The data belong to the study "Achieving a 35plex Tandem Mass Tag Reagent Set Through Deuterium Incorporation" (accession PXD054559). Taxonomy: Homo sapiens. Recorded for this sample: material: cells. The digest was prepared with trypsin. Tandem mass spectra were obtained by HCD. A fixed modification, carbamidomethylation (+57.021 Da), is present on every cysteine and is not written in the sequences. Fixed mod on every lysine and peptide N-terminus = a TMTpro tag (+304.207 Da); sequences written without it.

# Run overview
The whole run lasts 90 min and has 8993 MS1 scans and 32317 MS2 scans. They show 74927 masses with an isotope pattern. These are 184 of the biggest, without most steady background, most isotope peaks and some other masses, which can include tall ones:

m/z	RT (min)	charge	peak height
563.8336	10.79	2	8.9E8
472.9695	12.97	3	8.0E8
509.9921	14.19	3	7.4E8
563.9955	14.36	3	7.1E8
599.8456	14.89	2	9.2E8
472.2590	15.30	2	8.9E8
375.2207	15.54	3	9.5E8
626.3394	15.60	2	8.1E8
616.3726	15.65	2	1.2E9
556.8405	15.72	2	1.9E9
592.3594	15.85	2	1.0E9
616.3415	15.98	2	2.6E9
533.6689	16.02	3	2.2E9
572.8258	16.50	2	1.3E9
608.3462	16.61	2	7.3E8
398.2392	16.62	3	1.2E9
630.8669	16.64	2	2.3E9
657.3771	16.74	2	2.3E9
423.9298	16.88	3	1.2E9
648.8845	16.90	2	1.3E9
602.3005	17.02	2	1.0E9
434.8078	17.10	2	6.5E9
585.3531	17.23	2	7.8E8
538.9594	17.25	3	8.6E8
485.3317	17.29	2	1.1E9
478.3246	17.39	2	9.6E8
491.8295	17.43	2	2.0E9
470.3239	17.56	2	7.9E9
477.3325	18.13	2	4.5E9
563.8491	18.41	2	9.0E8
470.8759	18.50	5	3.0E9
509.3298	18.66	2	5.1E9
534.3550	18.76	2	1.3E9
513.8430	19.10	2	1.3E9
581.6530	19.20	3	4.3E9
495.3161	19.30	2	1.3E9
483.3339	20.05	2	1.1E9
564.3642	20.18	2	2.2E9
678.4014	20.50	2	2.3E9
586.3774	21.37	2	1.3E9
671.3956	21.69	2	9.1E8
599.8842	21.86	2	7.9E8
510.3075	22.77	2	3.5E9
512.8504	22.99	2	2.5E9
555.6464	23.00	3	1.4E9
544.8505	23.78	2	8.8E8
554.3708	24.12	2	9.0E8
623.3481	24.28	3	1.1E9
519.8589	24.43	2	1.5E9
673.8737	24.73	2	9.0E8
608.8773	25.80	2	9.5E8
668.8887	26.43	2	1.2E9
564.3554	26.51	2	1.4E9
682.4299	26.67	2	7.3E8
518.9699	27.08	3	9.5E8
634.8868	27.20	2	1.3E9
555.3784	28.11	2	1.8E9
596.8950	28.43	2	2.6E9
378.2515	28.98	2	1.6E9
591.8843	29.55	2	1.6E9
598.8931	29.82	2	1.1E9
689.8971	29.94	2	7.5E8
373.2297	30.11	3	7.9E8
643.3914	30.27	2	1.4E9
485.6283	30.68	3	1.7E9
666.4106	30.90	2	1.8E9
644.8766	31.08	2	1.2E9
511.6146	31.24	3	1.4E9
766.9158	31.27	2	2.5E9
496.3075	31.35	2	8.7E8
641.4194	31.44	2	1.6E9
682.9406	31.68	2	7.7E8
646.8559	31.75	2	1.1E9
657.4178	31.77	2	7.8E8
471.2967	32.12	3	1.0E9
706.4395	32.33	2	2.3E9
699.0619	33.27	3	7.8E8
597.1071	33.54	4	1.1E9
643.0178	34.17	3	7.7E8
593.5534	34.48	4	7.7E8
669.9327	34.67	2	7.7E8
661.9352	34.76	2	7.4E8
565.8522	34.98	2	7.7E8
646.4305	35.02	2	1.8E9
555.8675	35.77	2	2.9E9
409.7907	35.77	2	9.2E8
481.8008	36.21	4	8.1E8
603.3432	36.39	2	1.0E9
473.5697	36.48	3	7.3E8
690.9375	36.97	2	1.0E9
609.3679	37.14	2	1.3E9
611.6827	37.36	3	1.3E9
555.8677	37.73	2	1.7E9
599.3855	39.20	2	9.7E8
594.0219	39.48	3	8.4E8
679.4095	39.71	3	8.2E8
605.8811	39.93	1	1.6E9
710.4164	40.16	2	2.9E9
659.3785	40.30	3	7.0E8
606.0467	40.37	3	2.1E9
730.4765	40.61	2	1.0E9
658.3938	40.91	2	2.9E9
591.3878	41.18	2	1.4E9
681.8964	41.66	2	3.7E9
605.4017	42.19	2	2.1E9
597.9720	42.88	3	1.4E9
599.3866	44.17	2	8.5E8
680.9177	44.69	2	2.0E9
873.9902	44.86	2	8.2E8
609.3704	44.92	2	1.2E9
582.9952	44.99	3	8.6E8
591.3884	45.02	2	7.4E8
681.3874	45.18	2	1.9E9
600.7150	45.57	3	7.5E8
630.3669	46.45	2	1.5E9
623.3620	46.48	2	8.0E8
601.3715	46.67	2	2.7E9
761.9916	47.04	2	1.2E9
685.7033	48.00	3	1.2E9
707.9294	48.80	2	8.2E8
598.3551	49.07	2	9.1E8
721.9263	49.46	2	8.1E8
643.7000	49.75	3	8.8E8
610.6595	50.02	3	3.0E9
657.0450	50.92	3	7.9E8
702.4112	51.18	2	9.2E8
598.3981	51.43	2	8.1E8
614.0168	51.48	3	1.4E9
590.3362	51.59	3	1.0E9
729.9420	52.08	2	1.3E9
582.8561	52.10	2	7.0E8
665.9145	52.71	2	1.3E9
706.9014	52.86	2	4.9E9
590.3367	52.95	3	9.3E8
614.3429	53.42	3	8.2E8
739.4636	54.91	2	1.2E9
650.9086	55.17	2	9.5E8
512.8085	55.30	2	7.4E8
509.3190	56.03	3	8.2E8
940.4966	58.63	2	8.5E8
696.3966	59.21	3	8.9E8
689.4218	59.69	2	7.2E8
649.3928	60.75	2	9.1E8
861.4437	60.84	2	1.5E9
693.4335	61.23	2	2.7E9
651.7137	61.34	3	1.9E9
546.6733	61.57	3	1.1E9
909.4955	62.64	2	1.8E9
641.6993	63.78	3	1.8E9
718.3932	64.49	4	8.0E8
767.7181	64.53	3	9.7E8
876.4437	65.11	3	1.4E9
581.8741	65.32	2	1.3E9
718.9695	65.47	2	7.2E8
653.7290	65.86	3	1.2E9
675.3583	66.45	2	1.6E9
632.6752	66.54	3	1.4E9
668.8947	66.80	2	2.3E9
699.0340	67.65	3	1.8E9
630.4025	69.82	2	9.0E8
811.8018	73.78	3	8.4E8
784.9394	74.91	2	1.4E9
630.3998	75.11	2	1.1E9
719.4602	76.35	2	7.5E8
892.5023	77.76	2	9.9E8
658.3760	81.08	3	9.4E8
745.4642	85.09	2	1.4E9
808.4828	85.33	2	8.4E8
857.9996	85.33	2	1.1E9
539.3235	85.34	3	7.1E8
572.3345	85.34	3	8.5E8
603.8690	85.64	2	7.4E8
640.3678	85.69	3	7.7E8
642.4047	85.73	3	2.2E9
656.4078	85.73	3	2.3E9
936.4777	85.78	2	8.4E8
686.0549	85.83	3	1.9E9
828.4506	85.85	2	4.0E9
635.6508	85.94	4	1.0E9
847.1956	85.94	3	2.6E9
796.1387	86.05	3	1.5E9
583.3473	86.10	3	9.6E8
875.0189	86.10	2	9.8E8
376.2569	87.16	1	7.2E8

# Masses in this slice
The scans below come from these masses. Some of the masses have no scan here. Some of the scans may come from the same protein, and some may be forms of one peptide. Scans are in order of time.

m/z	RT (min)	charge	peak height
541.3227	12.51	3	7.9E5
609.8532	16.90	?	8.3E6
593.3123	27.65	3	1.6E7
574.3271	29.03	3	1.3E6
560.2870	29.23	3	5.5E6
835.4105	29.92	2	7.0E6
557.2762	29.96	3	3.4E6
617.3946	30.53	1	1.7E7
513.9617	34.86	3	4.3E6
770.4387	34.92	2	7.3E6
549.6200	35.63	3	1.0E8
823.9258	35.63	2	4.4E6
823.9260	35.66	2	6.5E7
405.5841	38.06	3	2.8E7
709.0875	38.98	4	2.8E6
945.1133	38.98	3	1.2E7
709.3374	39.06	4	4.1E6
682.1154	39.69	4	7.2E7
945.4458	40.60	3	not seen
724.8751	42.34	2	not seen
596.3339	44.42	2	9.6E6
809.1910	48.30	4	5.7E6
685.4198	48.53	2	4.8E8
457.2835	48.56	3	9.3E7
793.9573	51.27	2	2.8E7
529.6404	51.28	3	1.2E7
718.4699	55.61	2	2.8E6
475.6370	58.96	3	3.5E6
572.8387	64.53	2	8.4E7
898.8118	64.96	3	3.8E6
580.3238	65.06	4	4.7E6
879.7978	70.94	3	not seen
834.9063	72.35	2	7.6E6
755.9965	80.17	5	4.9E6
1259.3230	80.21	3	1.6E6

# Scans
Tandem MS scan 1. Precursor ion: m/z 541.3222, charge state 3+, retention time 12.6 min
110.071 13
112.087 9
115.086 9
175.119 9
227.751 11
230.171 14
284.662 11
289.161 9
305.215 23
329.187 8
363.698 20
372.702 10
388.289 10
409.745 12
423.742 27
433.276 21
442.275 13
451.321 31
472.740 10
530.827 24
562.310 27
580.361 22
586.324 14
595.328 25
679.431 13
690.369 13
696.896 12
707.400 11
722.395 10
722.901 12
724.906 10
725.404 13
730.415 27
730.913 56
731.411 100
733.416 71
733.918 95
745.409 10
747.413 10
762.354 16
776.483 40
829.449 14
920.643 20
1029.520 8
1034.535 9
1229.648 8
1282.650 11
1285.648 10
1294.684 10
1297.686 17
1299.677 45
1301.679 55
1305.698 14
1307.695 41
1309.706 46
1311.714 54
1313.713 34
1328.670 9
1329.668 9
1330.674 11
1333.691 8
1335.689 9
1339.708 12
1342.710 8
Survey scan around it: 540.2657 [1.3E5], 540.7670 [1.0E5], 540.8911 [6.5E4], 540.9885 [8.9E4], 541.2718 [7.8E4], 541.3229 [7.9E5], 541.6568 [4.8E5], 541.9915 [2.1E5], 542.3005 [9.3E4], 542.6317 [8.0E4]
Interpretation: QEQRPVEK (0.99)
Protein: TRAF2 and NCK-interacting protein kinase (TNIK, Q9UKE5)
Peak assignments: 451.321 y1+, 580.361 y2+, 679.431 y3+, 776.483 y4+, 530.827 y6++, 433.276 b1+, 562.310 b2+, 690.369 b3+, 423.742 b4++, 586.324 b7++, 829.449 b4-NH3+, 112.087 imm. R-NH3, 305.215 whole tag

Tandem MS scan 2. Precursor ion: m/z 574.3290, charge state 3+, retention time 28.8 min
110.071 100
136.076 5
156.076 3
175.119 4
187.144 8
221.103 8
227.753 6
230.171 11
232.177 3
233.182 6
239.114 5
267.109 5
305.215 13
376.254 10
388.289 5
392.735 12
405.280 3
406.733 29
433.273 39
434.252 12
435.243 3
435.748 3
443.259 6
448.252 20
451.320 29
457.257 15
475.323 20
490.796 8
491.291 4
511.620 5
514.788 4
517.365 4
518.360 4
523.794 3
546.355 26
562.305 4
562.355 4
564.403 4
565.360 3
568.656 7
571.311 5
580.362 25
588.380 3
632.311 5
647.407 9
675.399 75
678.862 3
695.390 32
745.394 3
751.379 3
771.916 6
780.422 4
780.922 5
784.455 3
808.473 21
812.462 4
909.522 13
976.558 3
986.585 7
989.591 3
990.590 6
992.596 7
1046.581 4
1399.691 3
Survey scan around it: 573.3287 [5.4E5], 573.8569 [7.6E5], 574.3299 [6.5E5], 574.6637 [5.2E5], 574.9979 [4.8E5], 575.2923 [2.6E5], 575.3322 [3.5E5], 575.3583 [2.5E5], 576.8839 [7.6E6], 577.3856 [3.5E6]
Interpretation: QIEHTLN(+0.98)EK (0.99)
Protein: cAMP-dependent protein kinase catalytic subunit alpha (PRKACA, P17612) (or a close relative)
Peak assignments: 451.320 y1+, 580.362 y2+, 695.390 y3+, 808.473 y4+, 909.522 y5+, 1046.581 y6+, 523.794 y6++, 433.273 b1+, 546.355 b2+, 675.399 b3+, 812.462 b4+, 406.733 b4++, 457.257 b5++, 571.311 b7++, 562.355 y2-H2O+, 514.788 y6-H2O++, 448.252 b5-H2O++, 562.305 b7-H2O++, 405.280 a1+, 518.360 a2+, 647.407 a3+, 568.656 prec-NH3+++, 221.103 HT-H2O internal, 239.114 HT internal, 267.109 EH internal, 110.071 imm. H, 305.215 whole tag

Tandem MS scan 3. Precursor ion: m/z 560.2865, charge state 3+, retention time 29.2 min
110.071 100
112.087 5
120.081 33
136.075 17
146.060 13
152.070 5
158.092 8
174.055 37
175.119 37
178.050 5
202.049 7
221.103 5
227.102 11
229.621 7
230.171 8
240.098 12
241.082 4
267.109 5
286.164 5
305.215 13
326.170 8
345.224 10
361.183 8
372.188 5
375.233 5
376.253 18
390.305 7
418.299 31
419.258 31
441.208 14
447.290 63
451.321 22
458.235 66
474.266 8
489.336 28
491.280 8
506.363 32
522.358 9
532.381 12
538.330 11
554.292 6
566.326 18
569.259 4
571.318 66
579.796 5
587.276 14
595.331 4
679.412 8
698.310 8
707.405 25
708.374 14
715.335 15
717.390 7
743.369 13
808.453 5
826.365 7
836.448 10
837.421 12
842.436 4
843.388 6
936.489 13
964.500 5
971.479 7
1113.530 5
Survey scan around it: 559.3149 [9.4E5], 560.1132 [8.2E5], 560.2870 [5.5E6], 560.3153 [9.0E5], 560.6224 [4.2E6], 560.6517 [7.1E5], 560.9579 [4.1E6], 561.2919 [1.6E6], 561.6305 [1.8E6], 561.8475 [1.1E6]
Interpretation: LAW(+31.99)EQQEPGER (0.90)
Protein: Ribosome biogenesis protein BOP1 (BOP1, Q14137)
Peak assignments: 175.119 y1+, 361.183 y3+, 458.235 y4+, 229.621 y4++, 587.276 y5+, 715.335 y6+, 843.388 y7+, 418.299 b1+, 489.336 b2+, 707.405 b3+, 836.448 b4+, 964.500 b5+, 158.092 y1-NH3+, 441.208 y4-NH3+, 569.259 y5-H2O+, 698.310 y6-NH3+, 826.365 y7-NH3+, 390.305 a1+, 679.412 a3+, 808.453 a4+, 112.087 imm. R-NH3, 305.215 whole tag

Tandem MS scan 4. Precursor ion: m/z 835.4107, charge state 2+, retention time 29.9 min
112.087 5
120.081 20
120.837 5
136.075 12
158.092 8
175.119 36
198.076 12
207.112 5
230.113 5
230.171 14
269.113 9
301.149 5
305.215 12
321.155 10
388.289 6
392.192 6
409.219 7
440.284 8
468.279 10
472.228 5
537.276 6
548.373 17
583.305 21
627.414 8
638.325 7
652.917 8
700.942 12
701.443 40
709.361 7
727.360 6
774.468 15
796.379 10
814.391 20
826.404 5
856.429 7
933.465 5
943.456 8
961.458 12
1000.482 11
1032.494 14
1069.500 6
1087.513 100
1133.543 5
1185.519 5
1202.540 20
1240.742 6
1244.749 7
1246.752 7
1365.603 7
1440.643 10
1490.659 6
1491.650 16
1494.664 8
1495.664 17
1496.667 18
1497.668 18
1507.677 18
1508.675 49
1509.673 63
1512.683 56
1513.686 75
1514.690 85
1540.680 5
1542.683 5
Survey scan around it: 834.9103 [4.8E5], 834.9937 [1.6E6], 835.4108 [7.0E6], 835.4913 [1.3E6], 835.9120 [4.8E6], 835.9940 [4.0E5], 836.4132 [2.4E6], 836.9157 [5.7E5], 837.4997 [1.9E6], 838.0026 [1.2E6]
Interpretation: YDSGSFATQAYR (0.99)
Protein: Putative monooxygenase p33MONOX (KIAA1191, Q96A73)
Peak assignments: 175.119 y1+, 409.219 y3+, 537.276 y4+, 638.325 y5+, 709.361 y6+, 856.429 y7+, 943.456 y8+, 1000.482 y9+, 1087.513 y10+, 1202.540 y11+, 468.279 b1+, 583.305 b2+, 727.360 b4+, 814.391 b5+, 961.458 b6+, 1032.494 b7+, 1133.543 b8+, 158.092 y1-NH3+, 321.155 y2-NH3+, 392.192 y3-NH3+, 1069.500 y10-H2O+, 1185.519 y11-NH3+, 796.379 b5-H2O+, 440.284 a1+, 933.465 a6+, 826.404 prec-H2O++, 301.149 ATQ internal, 112.087 imm. R-NH3, 120.081 imm. F, 136.075 imm. Y, 305.215 whole tag

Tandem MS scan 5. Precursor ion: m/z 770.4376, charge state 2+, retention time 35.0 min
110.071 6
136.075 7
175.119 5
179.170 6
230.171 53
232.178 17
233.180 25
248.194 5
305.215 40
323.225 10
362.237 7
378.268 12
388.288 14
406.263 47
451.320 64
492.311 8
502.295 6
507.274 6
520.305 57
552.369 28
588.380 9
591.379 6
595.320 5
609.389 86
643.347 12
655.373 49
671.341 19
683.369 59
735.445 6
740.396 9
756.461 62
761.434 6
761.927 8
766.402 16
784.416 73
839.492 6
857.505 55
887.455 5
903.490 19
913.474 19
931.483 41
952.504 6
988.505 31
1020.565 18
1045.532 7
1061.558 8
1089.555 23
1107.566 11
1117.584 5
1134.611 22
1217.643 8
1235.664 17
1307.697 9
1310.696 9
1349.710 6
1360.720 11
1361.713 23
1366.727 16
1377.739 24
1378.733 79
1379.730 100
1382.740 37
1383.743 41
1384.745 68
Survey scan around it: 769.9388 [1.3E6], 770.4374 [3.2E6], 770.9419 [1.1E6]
Interpretation: TNYTFGTK (0.99)
Protein: Cleavage and polyadenylation specificity factor subunit 5 (NUDT21, O43809)
Peak assignments: 451.320 y1+, 552.369 y2+, 609.389 y3+, 756.461 y4+, 857.505 y5+, 1020.565 y6+, 1134.611 y7+, 406.263 b1+, 520.305 b2+, 683.369 b3+, 784.416 b4+, 931.483 b5+, 988.505 b6+, 1089.555 b7+, 591.379 y3-H2O+, 839.492 y5-H2O+, 1117.584 y7-NH3+, 502.295 b2-H2O+, 766.402 b4-H2O+, 913.474 b5-H2O+, 378.268 a1+, 492.311 a2+, 655.373 a3+, 903.490 a5+, 1061.558 a7+, 761.434 prec-H2O++, 761.927 prec-NH3++, 136.075 imm. Y, 305.215 whole tag

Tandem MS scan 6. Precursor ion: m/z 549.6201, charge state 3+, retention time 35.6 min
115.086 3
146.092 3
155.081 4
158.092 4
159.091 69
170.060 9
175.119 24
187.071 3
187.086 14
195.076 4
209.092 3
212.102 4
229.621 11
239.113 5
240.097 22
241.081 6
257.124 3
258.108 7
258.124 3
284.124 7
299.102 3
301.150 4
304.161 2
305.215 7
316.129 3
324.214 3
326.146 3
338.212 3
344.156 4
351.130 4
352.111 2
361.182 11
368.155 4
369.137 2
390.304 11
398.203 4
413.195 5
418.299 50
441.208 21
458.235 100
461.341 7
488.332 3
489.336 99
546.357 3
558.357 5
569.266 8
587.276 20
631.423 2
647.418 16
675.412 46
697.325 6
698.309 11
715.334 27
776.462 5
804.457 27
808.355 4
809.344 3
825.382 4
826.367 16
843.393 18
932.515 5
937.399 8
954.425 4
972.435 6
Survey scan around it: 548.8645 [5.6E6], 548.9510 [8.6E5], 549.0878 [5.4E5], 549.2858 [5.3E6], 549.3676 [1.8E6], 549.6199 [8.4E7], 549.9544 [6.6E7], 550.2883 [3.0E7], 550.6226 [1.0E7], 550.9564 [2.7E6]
Against scan 3, the neutral mass is about 32.00 Da lighter. Shared peaks include that scan's b2+, y1+, y3+, y4+, y4++, y5+, y6+ and y7+. Moved by the same mass: scan 3's b3+ to 675.412, b4+ to 804.457, b5+ to 932.515.
Interpretation: LAWEQQEPGER (0.99)
Protein: Ribosome biogenesis protein BOP1 (BOP1, Q14137)
Peak assignments: 175.119 y1+, 304.161 y2+, 361.182 y3+, 458.235 y4+, 229.621 y4++, 587.276 y5+, 715.334 y6+, 843.393 y7+, 972.435 y8+, 418.299 b1+, 489.336 b2+, 675.412 b3+, 804.457 b4+, 932.515 b5+, 158.092 y1-NH3+, 344.156 y3-NH3+, 441.208 y4-NH3+, 569.266 y5-H2O+, 697.325 y6-H2O+, 698.309 y6-NH3+, 825.382 y7-H2O+, 826.367 y7-NH3+, 413.195 y7-H2O++, 954.425 y8-H2O+, 390.304 a1+, 461.341 a2+, 647.418 a3+, 776.462 a4+, 155.081 PG internal, 187.071 GE internal, 240.097 EQ-H2O internal, 257.124 QQ internal, 258.108 EQ internal, 258.124 AW internal, 284.124 EPG internal, 316.129 WE internal, 159.091 imm. W, 305.215 whole tag

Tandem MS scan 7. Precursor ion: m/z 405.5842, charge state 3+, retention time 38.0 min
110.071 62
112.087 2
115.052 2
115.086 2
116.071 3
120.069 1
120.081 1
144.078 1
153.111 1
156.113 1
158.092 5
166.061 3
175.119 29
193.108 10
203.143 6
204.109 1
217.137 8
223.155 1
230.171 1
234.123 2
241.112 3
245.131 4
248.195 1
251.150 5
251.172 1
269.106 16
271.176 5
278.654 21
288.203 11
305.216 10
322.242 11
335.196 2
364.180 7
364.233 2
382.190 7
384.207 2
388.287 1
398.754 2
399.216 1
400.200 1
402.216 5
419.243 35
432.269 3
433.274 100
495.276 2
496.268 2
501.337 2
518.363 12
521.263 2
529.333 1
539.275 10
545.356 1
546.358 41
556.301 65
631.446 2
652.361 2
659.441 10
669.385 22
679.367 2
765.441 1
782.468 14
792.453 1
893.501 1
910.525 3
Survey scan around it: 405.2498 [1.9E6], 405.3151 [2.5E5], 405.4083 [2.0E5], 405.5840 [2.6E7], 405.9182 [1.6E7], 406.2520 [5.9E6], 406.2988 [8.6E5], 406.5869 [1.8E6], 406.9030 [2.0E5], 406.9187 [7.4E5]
Interpretation: QIIHMLR (0.99)
Protein: Ankyrin repeat domain-containing protein 54 (ANKRD54, Q6NXT1)
Peak assignments: 175.119 y1+, 288.203 y2+, 419.243 y3+, 556.301 y4+, 278.654 y4++, 669.385 y5+, 335.196 y5++, 782.468 y6+, 433.274 b1+, 546.358 b2+, 659.441 b3+, 398.754 b4++, 158.092 y1-NH3+, 271.176 y2-NH3+, 402.216 y3-NH3+, 539.275 y4-NH3+, 652.361 y5-NH3+, 765.441 y6-NH3+, 529.333 b2-NH3+, 518.363 a2+, 631.446 a3+, 217.137 ML-CO internal, 223.155 IH-CO internal, 241.112 HM-CO internal, 245.131 ML internal, 251.150 IH internal, 269.106 HM internal, 364.233 IIH internal, 382.190 IHM internal, 495.276 IIHM internal, 110.071 imm. H, 112.087 imm. R-NH3, 305.216 whole tag

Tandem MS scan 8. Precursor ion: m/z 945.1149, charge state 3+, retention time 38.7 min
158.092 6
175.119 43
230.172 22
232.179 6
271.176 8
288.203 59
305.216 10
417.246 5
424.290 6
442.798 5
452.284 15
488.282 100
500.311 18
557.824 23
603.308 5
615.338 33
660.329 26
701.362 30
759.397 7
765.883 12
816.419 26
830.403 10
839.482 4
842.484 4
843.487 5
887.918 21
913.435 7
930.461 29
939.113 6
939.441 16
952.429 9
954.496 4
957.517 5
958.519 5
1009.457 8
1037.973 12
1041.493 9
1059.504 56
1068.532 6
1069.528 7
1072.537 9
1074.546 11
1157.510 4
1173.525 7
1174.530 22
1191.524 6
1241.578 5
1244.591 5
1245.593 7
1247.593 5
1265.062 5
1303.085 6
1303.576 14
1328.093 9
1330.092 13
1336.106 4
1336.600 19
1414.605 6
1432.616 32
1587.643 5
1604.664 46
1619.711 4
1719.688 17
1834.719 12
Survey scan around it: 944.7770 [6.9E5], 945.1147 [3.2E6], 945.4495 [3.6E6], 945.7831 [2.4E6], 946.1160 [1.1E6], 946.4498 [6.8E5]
Interpretation: FKDDDGDEEDENGVGDAELR (0.99)
Protein: Zinc finger CCHC domain-containing protein 8 (ZCCHC8, Q6NZY4)
Peak assignments: 175.119 y1+, 288.203 y2+, 417.246 y3+, 488.282 y4+, 603.308 y5+, 660.329 y6+, 759.397 y7+, 816.419 y8+, 930.461 y9+, 1059.504 y10+, 1174.530 y11+, 1303.576 y12+, 1432.616 y13+, 1604.664 y15+, 1719.688 y16+, 1834.719 y17+, 1191.524 y19++, 452.284 b1+, 442.798 b2++, 500.311 b3++, 557.824 b4++, 615.338 b5++, 701.362 b7++, 765.883 b8++, 830.403 b9++, 887.918 b10++, 952.429 b11++, 1009.457 b12++, 1037.973 b13++, 1173.525 b16++, 158.092 y1-NH3+, 271.176 y2-NH3+, 913.435 y9-NH3+, 1041.493 y10-H2O+, 1157.510 y11-NH3+, 1414.605 y13-H2O+, 1587.643 y15-NH3+, 1265.062 b18-NH3++, 424.290 a1+, 939.113 prec-H2O+++, 939.441 prec-NH3+++, 305.216 whole tag

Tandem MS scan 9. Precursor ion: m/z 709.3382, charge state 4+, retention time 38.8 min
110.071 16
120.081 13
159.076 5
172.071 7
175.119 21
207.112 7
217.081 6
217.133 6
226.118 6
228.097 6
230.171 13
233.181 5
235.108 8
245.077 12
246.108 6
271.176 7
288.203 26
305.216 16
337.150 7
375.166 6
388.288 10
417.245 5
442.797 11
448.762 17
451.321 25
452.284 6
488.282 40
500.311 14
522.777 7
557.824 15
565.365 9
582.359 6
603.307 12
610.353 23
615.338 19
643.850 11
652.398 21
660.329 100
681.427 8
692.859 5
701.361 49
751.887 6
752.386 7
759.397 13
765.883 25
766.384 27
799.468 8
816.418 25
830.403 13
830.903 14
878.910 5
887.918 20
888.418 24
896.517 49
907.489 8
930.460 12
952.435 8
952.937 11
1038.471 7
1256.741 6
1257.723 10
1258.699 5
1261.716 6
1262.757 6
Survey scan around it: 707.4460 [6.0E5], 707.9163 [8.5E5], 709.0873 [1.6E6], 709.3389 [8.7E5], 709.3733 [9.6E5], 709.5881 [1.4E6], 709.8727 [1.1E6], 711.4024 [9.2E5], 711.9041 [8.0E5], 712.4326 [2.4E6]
Interpretation: FKDDDGDEEDENGVGDAELR isolated at M+1 (0.99)
Protein: Zinc finger CCHC domain-containing protein 8 (ZCCHC8, Q6NZY4)
Peak assignments: 175.119 y1+, 288.203 y2+, 417.245 y3+, 488.282 y4+, 603.307 y5+, 660.329 y6+, 759.397 y7+, 816.418 y8+, 930.460 y9+, 452.284 b1+, 442.797 b2++, 500.311 b3++, 557.824 b4++, 615.338 b5++, 643.850 b6++, 701.361 b7++, 765.883 b8++, 830.403 b9++, 887.918 b10++, 952.435 b11++, 271.176 y2-NH3+, 878.910 b10-H2O++, 172.071 NG internal, 217.081 DE-CO internal, 245.077 DE internal, 120.081 imm. F, 305.216 whole tag, 766.384 b8++ M+1, 830.903 b9++ M+1, 888.418 b10++ M+1, 952.937 b11++ M+1

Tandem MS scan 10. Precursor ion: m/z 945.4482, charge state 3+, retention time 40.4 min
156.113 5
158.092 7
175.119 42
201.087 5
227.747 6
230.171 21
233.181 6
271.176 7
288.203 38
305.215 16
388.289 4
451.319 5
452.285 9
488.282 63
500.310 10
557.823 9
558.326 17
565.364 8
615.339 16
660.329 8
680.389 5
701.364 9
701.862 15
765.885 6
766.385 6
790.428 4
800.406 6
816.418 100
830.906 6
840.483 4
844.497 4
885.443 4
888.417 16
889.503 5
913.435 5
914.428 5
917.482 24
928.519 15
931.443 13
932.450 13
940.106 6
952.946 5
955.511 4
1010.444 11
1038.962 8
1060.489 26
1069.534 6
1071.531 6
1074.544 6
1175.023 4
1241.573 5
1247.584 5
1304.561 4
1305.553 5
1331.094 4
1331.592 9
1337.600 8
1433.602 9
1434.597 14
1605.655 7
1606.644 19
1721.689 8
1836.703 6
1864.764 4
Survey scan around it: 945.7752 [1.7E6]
Compared with scan 8, this peptide measures about 1.00 Da heavier. Shared peaks include scan 8's b5++, b7++, b8++, y1+, y2+, y4+, y6+ and y8+. Moved by the same mass: that scan's y9+ to 931.443, y10+ to 1060.489, y12+ to 1304.561, y13+ to 1433.602, y15+ to 1605.655.
Interpretation: FKDDDGDEEDEN(+0.98)GVGDAELR (0.90)
Protein: Zinc finger CCHC domain-containing protein 8 (ZCCHC8, Q6NZY4)
Peak assignments: 175.119 y1+, 288.203 y2+, 488.282 y4+, 660.329 y6+, 816.418 y8+, 931.443 y9+, 1060.489 y10+, 1304.561 y12+, 1433.602 y13+, 1605.655 y15+, 452.285 b1+, 500.310 b3++, 557.823 b4++, 615.339 b5++, 701.364 b7++, 765.885 b8++, 158.092 y1-NH3+, 271.176 y2-NH3+, 913.435 y9-H2O+, 914.428 y9-NH3+, 201.087 AE internal, 305.215 whole tag, 701.862 b7++ M+1, 766.385 b8++ M+1, 932.450 y9+ M+1, 1305.553 y12+ M+1, 1434.597 y13+ M+1

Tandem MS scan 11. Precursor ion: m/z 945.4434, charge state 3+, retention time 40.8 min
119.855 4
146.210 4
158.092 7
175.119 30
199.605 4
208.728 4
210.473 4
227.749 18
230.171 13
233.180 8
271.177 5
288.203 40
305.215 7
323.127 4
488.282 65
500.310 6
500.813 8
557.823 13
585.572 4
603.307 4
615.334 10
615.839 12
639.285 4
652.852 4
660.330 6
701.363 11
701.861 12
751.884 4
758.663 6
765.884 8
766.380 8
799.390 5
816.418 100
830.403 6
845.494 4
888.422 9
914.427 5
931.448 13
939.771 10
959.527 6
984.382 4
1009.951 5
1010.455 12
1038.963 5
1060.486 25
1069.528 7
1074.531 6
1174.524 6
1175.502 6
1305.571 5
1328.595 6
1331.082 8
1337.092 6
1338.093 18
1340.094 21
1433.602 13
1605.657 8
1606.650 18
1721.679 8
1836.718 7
Same precursor as scan 10 and at about the same time. Recurring here: scan 10's y2+, y4+, y6+, y8+, y9+, y10+, y13+ and y15+.
Interpretation: FKDDDGDEEDEN(+0.98)GVGDAELR (0.99)
Protein: Zinc finger CCHC domain-containing protein 8 (ZCCHC8, Q6NZY4)
Peak assignments: 175.119 y1+, 288.203 y2+, 488.282 y4+, 603.307 y5+, 660.330 y6+, 816.418 y8+, 931.448 y9+, 1060.486 y10+, 1433.602 y13+, 1605.657 y15+, 500.310 b3++, 557.823 b4++, 615.334 b5++, 701.363 b7++, 765.884 b8++, 830.403 b9++, 1009.951 b12++, 158.092 y1-NH3+, 271.177 y2-NH3+, 799.390 y8-NH3+, 914.427 y9-NH3+, 939.771 prec-NH3+++, 305.215 whole tag, 615.839 b5++ M+1, 701.861 b7++ M+1, 766.380 b8++ M+1, 1010.455 b12++ M+1

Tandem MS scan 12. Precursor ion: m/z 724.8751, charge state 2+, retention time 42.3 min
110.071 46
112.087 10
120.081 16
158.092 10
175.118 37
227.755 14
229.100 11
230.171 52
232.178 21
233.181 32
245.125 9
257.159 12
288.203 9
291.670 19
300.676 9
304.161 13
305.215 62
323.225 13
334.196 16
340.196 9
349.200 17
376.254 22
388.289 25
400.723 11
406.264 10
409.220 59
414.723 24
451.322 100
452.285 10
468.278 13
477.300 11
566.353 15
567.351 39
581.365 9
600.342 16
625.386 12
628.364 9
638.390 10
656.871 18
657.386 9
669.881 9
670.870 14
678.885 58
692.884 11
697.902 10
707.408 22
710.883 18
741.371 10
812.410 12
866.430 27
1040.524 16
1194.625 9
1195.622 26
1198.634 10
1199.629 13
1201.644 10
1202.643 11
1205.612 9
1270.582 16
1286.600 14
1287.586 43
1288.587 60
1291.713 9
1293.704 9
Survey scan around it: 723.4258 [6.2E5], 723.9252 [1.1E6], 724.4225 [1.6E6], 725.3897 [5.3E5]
Interpretation: YDASAIDFSR (0.90)
Protein: ETS-related transcription factor Elf-3 (ELF3, P78545)
Peak assignments: 175.118 y1+, 409.220 y3+, 866.430 y8+, 468.278 b1+, 741.371 b4+, 812.410 b5+, 1040.524 b7+, 158.092 y1-NH3+, 245.125 y2-NH3+, 112.087 imm. R-NH3, 120.081 imm. F, 305.215 whole tag

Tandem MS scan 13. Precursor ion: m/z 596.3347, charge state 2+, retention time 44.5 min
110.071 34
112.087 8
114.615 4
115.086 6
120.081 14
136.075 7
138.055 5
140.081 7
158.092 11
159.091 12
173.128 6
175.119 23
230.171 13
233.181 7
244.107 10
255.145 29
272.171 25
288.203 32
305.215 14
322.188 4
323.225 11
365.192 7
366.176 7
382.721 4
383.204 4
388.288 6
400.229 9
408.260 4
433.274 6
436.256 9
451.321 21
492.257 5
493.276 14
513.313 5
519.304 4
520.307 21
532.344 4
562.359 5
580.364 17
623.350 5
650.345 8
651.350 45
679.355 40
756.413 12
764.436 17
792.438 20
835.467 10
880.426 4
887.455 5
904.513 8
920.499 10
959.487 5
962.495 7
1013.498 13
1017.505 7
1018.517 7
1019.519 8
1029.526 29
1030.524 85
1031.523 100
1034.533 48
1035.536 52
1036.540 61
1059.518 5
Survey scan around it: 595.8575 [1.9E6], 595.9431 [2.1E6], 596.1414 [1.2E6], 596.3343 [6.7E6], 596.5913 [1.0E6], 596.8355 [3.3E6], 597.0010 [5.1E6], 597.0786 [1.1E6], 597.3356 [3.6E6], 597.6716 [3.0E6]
Interpretation: MGWIQPR (0.99)
Protein: Ribosome biogenesis protein BOP1 (BOP1, Q14137)
Peak assignments: 175.119 y1+, 272.171 y2+, 400.229 y3+, 513.313 y4+, 756.413 y6+, 436.256 b1+, 493.276 b2+, 679.355 b3+, 792.438 b4+, 920.499 b5+, 158.092 y1-NH3+, 255.145 y2-NH3+, 383.204 y3-NH3+, 408.260 a1+, 112.087 imm. R-NH3, 159.091 imm. W, 305.215 whole tag

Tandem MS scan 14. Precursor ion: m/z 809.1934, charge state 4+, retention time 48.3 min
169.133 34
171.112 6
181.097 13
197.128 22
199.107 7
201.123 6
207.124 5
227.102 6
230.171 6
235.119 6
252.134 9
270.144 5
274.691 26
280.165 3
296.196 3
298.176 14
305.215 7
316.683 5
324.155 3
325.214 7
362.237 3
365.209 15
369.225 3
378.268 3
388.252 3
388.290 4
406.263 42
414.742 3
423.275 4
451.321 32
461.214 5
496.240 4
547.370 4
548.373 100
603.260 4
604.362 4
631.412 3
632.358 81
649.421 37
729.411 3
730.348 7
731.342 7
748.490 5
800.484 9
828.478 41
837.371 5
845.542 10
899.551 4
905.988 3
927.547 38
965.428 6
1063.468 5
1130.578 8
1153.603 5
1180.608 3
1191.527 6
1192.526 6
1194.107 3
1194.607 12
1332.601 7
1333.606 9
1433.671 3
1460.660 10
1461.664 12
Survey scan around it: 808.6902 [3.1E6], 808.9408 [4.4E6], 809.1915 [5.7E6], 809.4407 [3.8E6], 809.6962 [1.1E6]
Interpretation: TPEPVVPTAPEPHPTTSTDQPVTPK isolated at M+2 (0.90)
Protein: Mediator of DNA damage checkpoint protein 1 (MDC1, Q14676)
Peak assignments: 451.321 y1+, 548.373 y2+, 274.691 y2++, 649.421 y3+, 325.214 y3++, 748.490 y4+, 845.542 y5+, 423.275 y5++, 406.263 b1+, 632.358 b3+, 729.411 b4+, 828.478 b5+, 927.547 b6+, 1194.107 b20++, 631.412 y3-H2O+, 378.268 a1+, 604.362 a3+, 800.484 a5+, 899.551 a6+, 169.133 PV-CO internal, 171.112 PT-CO internal, 181.097 PT-H2O internal, 197.128 PV internal, 199.107 PT internal, 201.123 VT internal, 207.124 PH-CO internal, 227.102 PE internal, 235.119 PH internal, 252.134 PTA-H2O internal, 270.144 PTA internal, 280.165 VPT-H2O internal, 296.196 PVV internal, 298.176 VPT internal, 324.155 PEP internal, 461.214 PEPH internal, 496.240 PTAPE internal, 603.260 PTTSTD internal, 305.215 whole tag, 1194.607 b20++ M+1

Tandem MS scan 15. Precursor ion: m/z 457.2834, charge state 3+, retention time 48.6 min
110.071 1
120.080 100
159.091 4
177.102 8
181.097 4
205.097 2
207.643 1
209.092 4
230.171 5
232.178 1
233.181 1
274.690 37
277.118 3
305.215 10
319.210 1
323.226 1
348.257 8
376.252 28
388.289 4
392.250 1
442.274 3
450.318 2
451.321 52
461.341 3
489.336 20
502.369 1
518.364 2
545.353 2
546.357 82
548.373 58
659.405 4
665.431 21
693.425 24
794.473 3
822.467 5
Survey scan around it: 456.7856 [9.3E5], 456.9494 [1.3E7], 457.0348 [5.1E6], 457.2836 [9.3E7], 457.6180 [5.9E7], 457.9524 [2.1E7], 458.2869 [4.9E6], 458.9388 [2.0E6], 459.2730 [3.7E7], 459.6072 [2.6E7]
Interpretation: ALGFEPK (0.99)
Protein: Centrin-2 (CETN2, P41208)
Peak assignments: 451.321 y1+, 548.373 y2+, 274.690 y2++, 376.252 b1+, 489.336 b2+, 546.357 b3+, 693.425 b4+, 822.467 b5+, 659.405 y3-H2O+, 348.257 a1+, 461.341 a2+, 518.364 a3+, 665.431 a4+, 794.473 a5+, 177.102 GF-CO internal, 205.097 GF internal, 277.118 FE internal, 120.080 imm. F, 305.215 whole tag

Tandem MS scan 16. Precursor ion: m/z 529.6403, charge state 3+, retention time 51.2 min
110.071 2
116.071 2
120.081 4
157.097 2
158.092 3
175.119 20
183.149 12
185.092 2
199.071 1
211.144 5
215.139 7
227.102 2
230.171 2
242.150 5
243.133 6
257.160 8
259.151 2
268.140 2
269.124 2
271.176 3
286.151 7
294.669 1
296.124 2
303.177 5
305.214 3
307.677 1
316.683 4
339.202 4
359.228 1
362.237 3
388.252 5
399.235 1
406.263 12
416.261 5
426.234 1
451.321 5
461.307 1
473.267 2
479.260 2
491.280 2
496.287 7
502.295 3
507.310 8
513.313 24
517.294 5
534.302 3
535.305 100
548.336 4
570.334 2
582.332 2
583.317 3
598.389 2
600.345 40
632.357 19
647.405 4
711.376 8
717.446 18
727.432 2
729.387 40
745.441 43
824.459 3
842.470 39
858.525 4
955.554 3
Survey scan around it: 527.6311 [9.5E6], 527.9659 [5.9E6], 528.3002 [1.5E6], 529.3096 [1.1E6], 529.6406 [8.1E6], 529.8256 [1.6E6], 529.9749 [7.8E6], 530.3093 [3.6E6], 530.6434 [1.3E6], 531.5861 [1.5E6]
Interpretation: TEPILESPLQR (0.99)
Protein: TRAF2 and NCK-interacting protein kinase (TNIK, Q9UKE5)
Peak assignments: 175.119 y1+, 303.177 y2+, 416.261 y3+, 513.313 y4+, 257.160 y4++, 600.345 y5+, 729.387 y6+, 842.470 y7+, 955.554 y8+, 406.263 b1+, 535.305 b2+, 632.357 b3+, 745.441 b4+, 858.525 b5+, 158.092 y1-NH3+, 286.151 y2-NH3+, 399.235 y3-NH3+, 496.287 y4-NH3+, 582.332 y5-H2O+, 583.317 y5-NH3+, 711.376 y6-H2O+, 824.459 y7-H2O+, 517.294 b2-H2O+, 727.432 b4-H2O+, 507.310 a2+, 717.446 a4+, 157.097 SP-CO internal, 183.149 PI-CO internal, 185.092 SP internal, 211.144 PI internal, 215.139 LE-CO internal, 227.102 EP internal, 242.150 LQ internal, 243.133 LE internal, 339.202 PLQ internal, 426.234 SPLQ internal, 305.214 whole tag

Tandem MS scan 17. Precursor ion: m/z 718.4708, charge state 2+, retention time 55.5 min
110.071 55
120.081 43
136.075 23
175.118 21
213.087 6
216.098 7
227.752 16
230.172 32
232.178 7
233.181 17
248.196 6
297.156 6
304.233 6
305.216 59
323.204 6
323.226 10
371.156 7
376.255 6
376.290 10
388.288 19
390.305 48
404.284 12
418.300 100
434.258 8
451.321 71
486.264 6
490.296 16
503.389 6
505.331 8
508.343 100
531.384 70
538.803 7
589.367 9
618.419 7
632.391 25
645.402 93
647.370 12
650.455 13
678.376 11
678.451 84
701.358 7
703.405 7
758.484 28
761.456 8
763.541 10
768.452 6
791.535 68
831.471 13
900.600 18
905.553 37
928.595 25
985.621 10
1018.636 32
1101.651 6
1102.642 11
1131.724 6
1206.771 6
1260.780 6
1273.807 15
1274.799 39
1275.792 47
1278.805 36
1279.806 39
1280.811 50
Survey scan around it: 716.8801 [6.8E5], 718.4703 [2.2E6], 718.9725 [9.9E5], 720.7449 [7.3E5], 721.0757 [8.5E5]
Interpretation: IIFLHGK (0.99)
Protein: m7GpppX diphosphatase (DCPS, Q96C86)
Peak assignments: 451.321 y1+, 508.343 y2+, 645.402 y3+, 758.484 y4+, 905.553 y5+, 1018.636 y6+, 418.300 b1+, 531.384 b2+, 678.451 b3+, 791.535 b4+, 928.595 b5+, 985.621 b6+, 390.305 a1+, 503.389 a2+, 650.455 a3+, 763.541 a4+, 900.600 a5+, 110.071 imm. H, 120.081 imm. F, 305.216 whole tag

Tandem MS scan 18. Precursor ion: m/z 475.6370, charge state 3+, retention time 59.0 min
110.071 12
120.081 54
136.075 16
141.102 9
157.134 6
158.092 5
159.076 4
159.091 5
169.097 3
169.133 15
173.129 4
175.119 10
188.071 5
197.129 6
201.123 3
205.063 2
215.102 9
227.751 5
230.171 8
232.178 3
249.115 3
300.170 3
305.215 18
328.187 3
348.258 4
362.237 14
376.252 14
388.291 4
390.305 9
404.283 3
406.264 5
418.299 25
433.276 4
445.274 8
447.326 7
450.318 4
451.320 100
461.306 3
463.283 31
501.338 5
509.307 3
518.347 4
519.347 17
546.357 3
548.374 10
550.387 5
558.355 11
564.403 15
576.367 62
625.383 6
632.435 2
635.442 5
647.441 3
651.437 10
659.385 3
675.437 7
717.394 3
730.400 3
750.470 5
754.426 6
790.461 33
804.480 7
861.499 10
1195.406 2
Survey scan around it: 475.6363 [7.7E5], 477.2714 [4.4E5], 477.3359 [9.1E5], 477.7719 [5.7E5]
Interpretation: ASLVDAIK (0.99)
Protein: Calmodulin-lysine N-methyltransferase (CAMKMT, Q7Z624)
Peak assignments: 451.320 y1+, 564.403 y2+, 635.442 y3+, 750.470 y4+, 376.252 b1+, 463.283 b2+, 576.367 b3+, 675.437 b4+, 790.461 b5+, 861.499 b6+, 445.274 b2-H2O+, 558.355 b3-H2O+, 348.258 a1+, 548.374 a3+, 647.441 a4+, 173.129 SL-CO internal, 201.123 SL internal, 215.102 VD internal, 328.187 LVD internal, 305.215 whole tag

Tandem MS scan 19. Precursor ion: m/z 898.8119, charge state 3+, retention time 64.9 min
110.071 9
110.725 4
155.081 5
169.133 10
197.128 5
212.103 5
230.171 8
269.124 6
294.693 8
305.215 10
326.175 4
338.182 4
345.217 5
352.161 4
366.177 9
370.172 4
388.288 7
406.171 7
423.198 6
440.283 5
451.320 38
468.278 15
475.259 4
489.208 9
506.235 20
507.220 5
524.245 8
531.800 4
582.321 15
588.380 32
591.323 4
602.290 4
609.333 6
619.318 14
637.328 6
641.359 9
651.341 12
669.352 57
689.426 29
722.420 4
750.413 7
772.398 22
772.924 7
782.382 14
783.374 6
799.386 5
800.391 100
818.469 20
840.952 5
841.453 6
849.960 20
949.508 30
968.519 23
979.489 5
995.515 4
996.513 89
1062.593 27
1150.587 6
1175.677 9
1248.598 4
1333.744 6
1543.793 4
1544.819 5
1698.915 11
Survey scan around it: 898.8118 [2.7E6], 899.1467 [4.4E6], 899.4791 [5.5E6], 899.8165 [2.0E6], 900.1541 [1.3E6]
Interpretation: YNSMPVPGPNGTILMETHK (0.99)
Protein: High affinity copper uptake protein 1 (SLC31A1, O15431)
Peak assignments: 451.320 y1+, 588.380 y2+, 294.693 y2++, 689.426 y3+, 345.217 y3++, 818.469 y4+, 949.508 y5+, 475.259 y5++, 1062.593 y6+, 531.800 y6++, 1175.677 y7+, 1333.744 y9+, 772.924 y11++, 1698.915 y13+, 849.960 y13++, 468.278 b1+, 582.321 b2+, 669.352 b3+, 800.391 b4+, 996.513 b6+, 1150.587 b8+, 840.952 y13-H2O++, 841.453 y13-NH3++, 651.341 b3-H2O+, 782.382 b4-H2O+, 979.489 b6-NH3+, 440.283 a1+, 641.359 a3+, 772.398 a4+, 968.519 a6+, 155.081 PG internal, 169.133 PV-CO internal, 197.128 PV internal, 212.103 PN internal, 269.124 GPN internal, 366.177 PGPN internal, 370.172 PNGT internal, 423.198 PGPNG internal, 524.245 PGPNGT internal, 110.071 imm. H, 305.215 whole tag

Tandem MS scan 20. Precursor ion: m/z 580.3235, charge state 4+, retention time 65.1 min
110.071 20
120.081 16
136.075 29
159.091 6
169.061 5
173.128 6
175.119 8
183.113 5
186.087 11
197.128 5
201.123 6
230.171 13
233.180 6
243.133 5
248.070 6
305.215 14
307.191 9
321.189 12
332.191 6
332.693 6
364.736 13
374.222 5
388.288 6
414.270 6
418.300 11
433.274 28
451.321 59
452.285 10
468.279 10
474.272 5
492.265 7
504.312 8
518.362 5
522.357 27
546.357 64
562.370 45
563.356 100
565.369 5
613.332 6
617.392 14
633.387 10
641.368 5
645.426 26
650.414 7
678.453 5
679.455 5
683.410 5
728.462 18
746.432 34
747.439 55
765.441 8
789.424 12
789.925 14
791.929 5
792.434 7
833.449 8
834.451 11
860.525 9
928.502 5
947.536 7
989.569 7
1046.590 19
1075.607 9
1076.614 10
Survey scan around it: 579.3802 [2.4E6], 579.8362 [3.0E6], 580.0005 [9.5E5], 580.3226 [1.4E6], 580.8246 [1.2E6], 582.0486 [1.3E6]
Interpretation: GALVTVGQLSCYDQAK (0.99)
Protein: Mitochondrial dicarboxylate carrier (SLC25A10, Q9UBX3)
Peak assignments: 451.321 y1+, 522.357 y2+, 650.414 y3+, 765.441 y4+, 928.502 y5+, 433.274 b2+, 546.357 b3+, 645.426 b4+, 633.387 y3-NH3+, 747.439 y4-H2O+, 374.222 y4-H2O++, 728.462 b5-H2O+, 518.362 a3+, 136.075 imm. Y, 305.215 whole tag

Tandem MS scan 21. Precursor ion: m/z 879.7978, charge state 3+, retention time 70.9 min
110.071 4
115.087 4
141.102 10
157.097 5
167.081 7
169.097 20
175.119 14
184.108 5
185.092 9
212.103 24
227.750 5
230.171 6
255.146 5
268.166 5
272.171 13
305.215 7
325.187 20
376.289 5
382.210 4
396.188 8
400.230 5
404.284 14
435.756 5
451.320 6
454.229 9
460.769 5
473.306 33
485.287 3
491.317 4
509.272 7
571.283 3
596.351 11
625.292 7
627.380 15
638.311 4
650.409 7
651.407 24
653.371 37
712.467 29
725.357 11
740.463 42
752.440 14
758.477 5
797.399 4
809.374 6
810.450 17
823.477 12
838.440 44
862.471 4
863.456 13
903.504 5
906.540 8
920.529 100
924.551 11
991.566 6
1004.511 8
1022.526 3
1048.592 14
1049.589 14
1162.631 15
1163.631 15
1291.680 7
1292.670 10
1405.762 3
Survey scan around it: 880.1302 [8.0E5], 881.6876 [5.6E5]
Interpretation: VS(+79.97)PGLPSPNLENGAPAVGPVQPR (0.98)
Protein: LIM domain-containing protein 1 (LIMD1, Q9UGP4)
Peak assignments: 175.119 y1+, 272.171 y2+, 400.230 y3+, 596.351 y5+, 653.371 y6+, 752.440 y7+, 823.477 y8+, 920.529 y9+, 460.769 y9++, 991.566 y10+, 1048.592 y11+, 1162.631 y12+, 1291.680 y13+, 404.284 b1+, 571.283 b2+, 725.357 b4+, 838.440 b5+, 1022.526 b7+, 255.146 y2-NH3+, 903.504 y9-NH3+, 473.306 b2-H3PO4+, 627.380 b4-H3PO4+, 740.463 b5-H3PO4+, 924.551 b7-H3PO4+, 1004.511 b7-H2O+, 376.289 a1+, 141.102 AP-CO internal, 157.097 VG internal, 167.081 PS-H2O internal, 169.097 AP internal, 184.108 PN-CO internal, 185.092 PS internal, 212.103 PN internal, 268.166 PGL internal, 325.187 PNL internal, 382.210 GPVQ internal, 396.188 PSPN internal, 454.229 PNLE internal, 509.272 PSPNL internal, 625.292 PNLENG internal, 638.311 PSPNLE internal, 305.215 whole tag, 1049.589 y11+ M+1, 1163.631 y12+ M+1

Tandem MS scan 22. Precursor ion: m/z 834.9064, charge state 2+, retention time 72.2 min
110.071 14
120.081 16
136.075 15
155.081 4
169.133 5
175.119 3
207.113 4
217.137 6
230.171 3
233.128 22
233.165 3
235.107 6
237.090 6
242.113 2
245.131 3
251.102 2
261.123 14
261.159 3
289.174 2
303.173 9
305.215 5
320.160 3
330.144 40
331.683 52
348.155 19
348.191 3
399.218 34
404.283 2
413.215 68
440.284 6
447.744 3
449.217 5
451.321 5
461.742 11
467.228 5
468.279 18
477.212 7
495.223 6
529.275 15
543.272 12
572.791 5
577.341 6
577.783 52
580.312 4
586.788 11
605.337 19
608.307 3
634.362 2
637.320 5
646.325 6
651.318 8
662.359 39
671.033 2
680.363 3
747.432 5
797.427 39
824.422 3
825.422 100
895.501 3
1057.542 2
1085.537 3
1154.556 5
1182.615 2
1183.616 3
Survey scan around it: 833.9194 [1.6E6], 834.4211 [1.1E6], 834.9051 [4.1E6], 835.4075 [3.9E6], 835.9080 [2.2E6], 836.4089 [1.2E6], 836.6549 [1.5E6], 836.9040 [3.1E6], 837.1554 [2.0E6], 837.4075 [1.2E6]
Interpretation: YHGYPYSFLMS (0.99)
Protein: Dolichyl-diphosphooligosaccharide--protein glycosyltransferase subunit MAGT1 (MAGT1, Q9H0U3)
Peak assignments: 237.090 y2+, 468.279 b1+, 605.337 b2+, 662.359 b3+, 825.422 b4+, 461.742 b5++, 1085.537 b6+, 543.272 b6++, 586.788 b7++, 1154.556 b7-H2O+, 577.783 b7-H2O++, 651.318 b8-H2O++, 440.284 a1+, 577.341 a2+, 634.362 a3+, 797.427 a4+, 1057.542 a6+, 207.113 SF-CO internal, 217.137 LM-CO internal, 233.128 YP-CO internal, 233.165 FL-CO internal, 235.107 SF internal, 245.131 LM internal, 251.102 YS internal, 261.123 YP internal, 261.159 FL internal, 330.144 PYS-H2O internal, 348.155 PYS internal, 348.191 SFL internal, 495.223 PYSF internal, 608.307 PYSFL internal, 110.071 imm. H, 120.081 imm. F, 136.075 imm. Y, 305.215 whole tag

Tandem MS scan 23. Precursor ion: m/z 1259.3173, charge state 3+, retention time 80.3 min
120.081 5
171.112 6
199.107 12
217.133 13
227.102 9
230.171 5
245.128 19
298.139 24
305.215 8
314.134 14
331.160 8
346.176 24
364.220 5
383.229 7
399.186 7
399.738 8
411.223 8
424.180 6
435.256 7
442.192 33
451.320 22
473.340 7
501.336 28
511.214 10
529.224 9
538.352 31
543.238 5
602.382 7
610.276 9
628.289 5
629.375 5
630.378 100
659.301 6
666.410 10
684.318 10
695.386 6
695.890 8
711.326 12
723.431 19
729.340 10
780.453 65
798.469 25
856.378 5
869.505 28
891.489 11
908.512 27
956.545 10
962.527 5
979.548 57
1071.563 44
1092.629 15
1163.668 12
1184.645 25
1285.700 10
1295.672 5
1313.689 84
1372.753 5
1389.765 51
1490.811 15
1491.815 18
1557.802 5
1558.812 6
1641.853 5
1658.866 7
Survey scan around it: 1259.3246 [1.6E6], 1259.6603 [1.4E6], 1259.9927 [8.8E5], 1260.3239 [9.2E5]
Interpretation: PVEPAASDLEPFTPTDQSVTPEAIAQGGQSK (0.99)
Protein: Mediator of DNA damage checkpoint protein 1 (MDC1, Q14676)
Peak assignments: 451.320 y1+, 538.352 y2+, 666.410 y3+, 723.431 y4+, 780.453 y5+, 908.512 y6+, 979.548 y7+, 1092.629 y8+, 1163.668 y9+, 1389.765 y11+, 695.386 y11++, 1490.811 y12+, 501.336 b2+, 630.378 b3+, 798.469 b5+, 869.505 b6+, 956.545 b7+, 1071.563 b8+, 1184.645 b9+, 1313.689 b10+, 1557.802 b12+, 1658.866 b13+, 891.489 y6-NH3+, 962.527 y7-NH3+, 1295.672 b10-H2O+, 473.340 a2+, 602.382 a3+, 1285.700 a10+, 171.112 TP-CO internal, 199.107 TP internal, 217.133 PF-CO internal, 227.102 EP internal, 245.128 PF internal, 298.139 EPA internal, 314.134 PTD internal, 346.176 PFT internal, 399.186 TPEA internal, 411.223 PEAI internal, 442.192 PTDQ internal, 529.224 PTDQS internal, 628.289 PTDQSV internal, 659.301 PFTPTD internal, 120.081 imm. F, 305.215 whole tag, 695.890 y11++ M+1, 1491.815 y12+ M+1, 1558.812 b12+ M+1

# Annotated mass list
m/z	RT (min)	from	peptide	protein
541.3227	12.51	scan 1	QEQRPVEK	TNIK
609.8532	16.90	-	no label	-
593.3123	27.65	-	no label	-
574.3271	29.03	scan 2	QIEHTLN(+0.98)EK	PRKACA (or a close relative)
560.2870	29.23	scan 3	LAW(+31.99)EQQEPGER	BOP1
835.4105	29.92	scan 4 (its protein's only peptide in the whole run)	YDSGSFATQAYR	KIAA1191 (rests on one peptide)
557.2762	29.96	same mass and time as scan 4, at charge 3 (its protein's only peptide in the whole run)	YDSGSFATQAYR	KIAA1191 (rests on one peptide)
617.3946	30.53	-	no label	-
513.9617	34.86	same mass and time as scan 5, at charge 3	TNYTFGTK	NUDT21
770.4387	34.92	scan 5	TNYTFGTK	NUDT21
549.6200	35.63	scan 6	LAWEQQEPGER	BOP1
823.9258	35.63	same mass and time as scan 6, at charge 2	LAWEQQEPGER	BOP1
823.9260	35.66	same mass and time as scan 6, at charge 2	LAWEQQEPGER	BOP1
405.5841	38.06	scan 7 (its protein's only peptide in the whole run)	QIIHMLR	ANKRD54 (rests on one peptide)
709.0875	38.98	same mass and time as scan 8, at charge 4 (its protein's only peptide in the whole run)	FKDDDGDEEDENGVGDAELR	ZCCHC8 (rests on one peptide)
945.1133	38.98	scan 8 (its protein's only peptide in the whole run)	FKDDDGDEEDENGVGDAELR	ZCCHC8 (rests on one peptide)
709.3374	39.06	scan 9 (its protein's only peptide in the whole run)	FKDDDGDEEDENGVGDAELR isolated at M+1	ZCCHC8 (rests on one peptide)
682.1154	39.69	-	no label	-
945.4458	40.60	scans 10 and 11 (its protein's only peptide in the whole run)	FKDDDGDEEDEN(+0.98)GVGDAELR	ZCCHC8 (rests on one peptide)
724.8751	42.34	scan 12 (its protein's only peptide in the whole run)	YDASAIDFSR	ELF3 (rests on one peptide)
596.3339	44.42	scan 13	MGWIQPR	BOP1
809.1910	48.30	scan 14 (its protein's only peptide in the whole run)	TPEPVVPTAPEPHPTTSTDQPVTPK isolated at M+2	MDC1 (rests on one peptide)
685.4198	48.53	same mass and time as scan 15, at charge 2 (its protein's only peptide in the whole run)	ALGFEPK	CETN2 (rests on one peptide)
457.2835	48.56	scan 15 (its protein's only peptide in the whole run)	ALGFEPK	CETN2 (rests on one peptide)
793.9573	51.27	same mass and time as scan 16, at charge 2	TEPILESPLQR	TNIK
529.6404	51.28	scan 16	TEPILESPLQR	TNIK
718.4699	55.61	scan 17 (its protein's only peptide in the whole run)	IIFLHGK	DCPS (rests on one peptide)
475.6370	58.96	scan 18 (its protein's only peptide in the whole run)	ASLVDAIK	CAMKMT (rests on one peptide)
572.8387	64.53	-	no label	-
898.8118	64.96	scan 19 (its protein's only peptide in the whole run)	YNSMPVPGPNGTILMETHK	SLC31A1 (rests on one peptide)
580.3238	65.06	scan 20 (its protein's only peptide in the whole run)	GALVTVGQLSCYDQAK	SLC25A10 (rests on one peptide)
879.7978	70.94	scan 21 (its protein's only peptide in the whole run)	VS(+79.97)PGLPSPNLENGAPAVGPVQPR	LIMD1 (rests on one peptide)
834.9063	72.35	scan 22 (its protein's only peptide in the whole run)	YHGYPYSFLMS	MAGT1 (rests on one peptide)
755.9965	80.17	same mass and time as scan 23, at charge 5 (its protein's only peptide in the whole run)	PVEPAASDLEPFTPTDQSVTPEAIAQGGQSK	MDC1 (rests on one peptide)
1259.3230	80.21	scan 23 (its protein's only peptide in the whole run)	PVEPAASDLEPFTPTDQSVTPEAIAQGGQSK	MDC1 (rests on one peptide)

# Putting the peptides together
- Scans 1 and 16: 2 peptides of TRAF2 and NCK-interacting protein kinase (TNIK, Q9UKE5). These scans cover residues 508-515 and 714-724 of its 1360 residues.
- Scans 3, 6 and 13: 2 peptides of Ribosome biogenesis protein BOP1 (BOP1, Q14137). These scans cover residues 265-271 and 328-338 of its 746 residues.
- Scans 14 and 23: 2 peptides of Mediator of DNA damage checkpoint protein 1 (MDC1, Q14676). These scans cover residues 1608-1632 and 1652-1682 of its 2089 residues.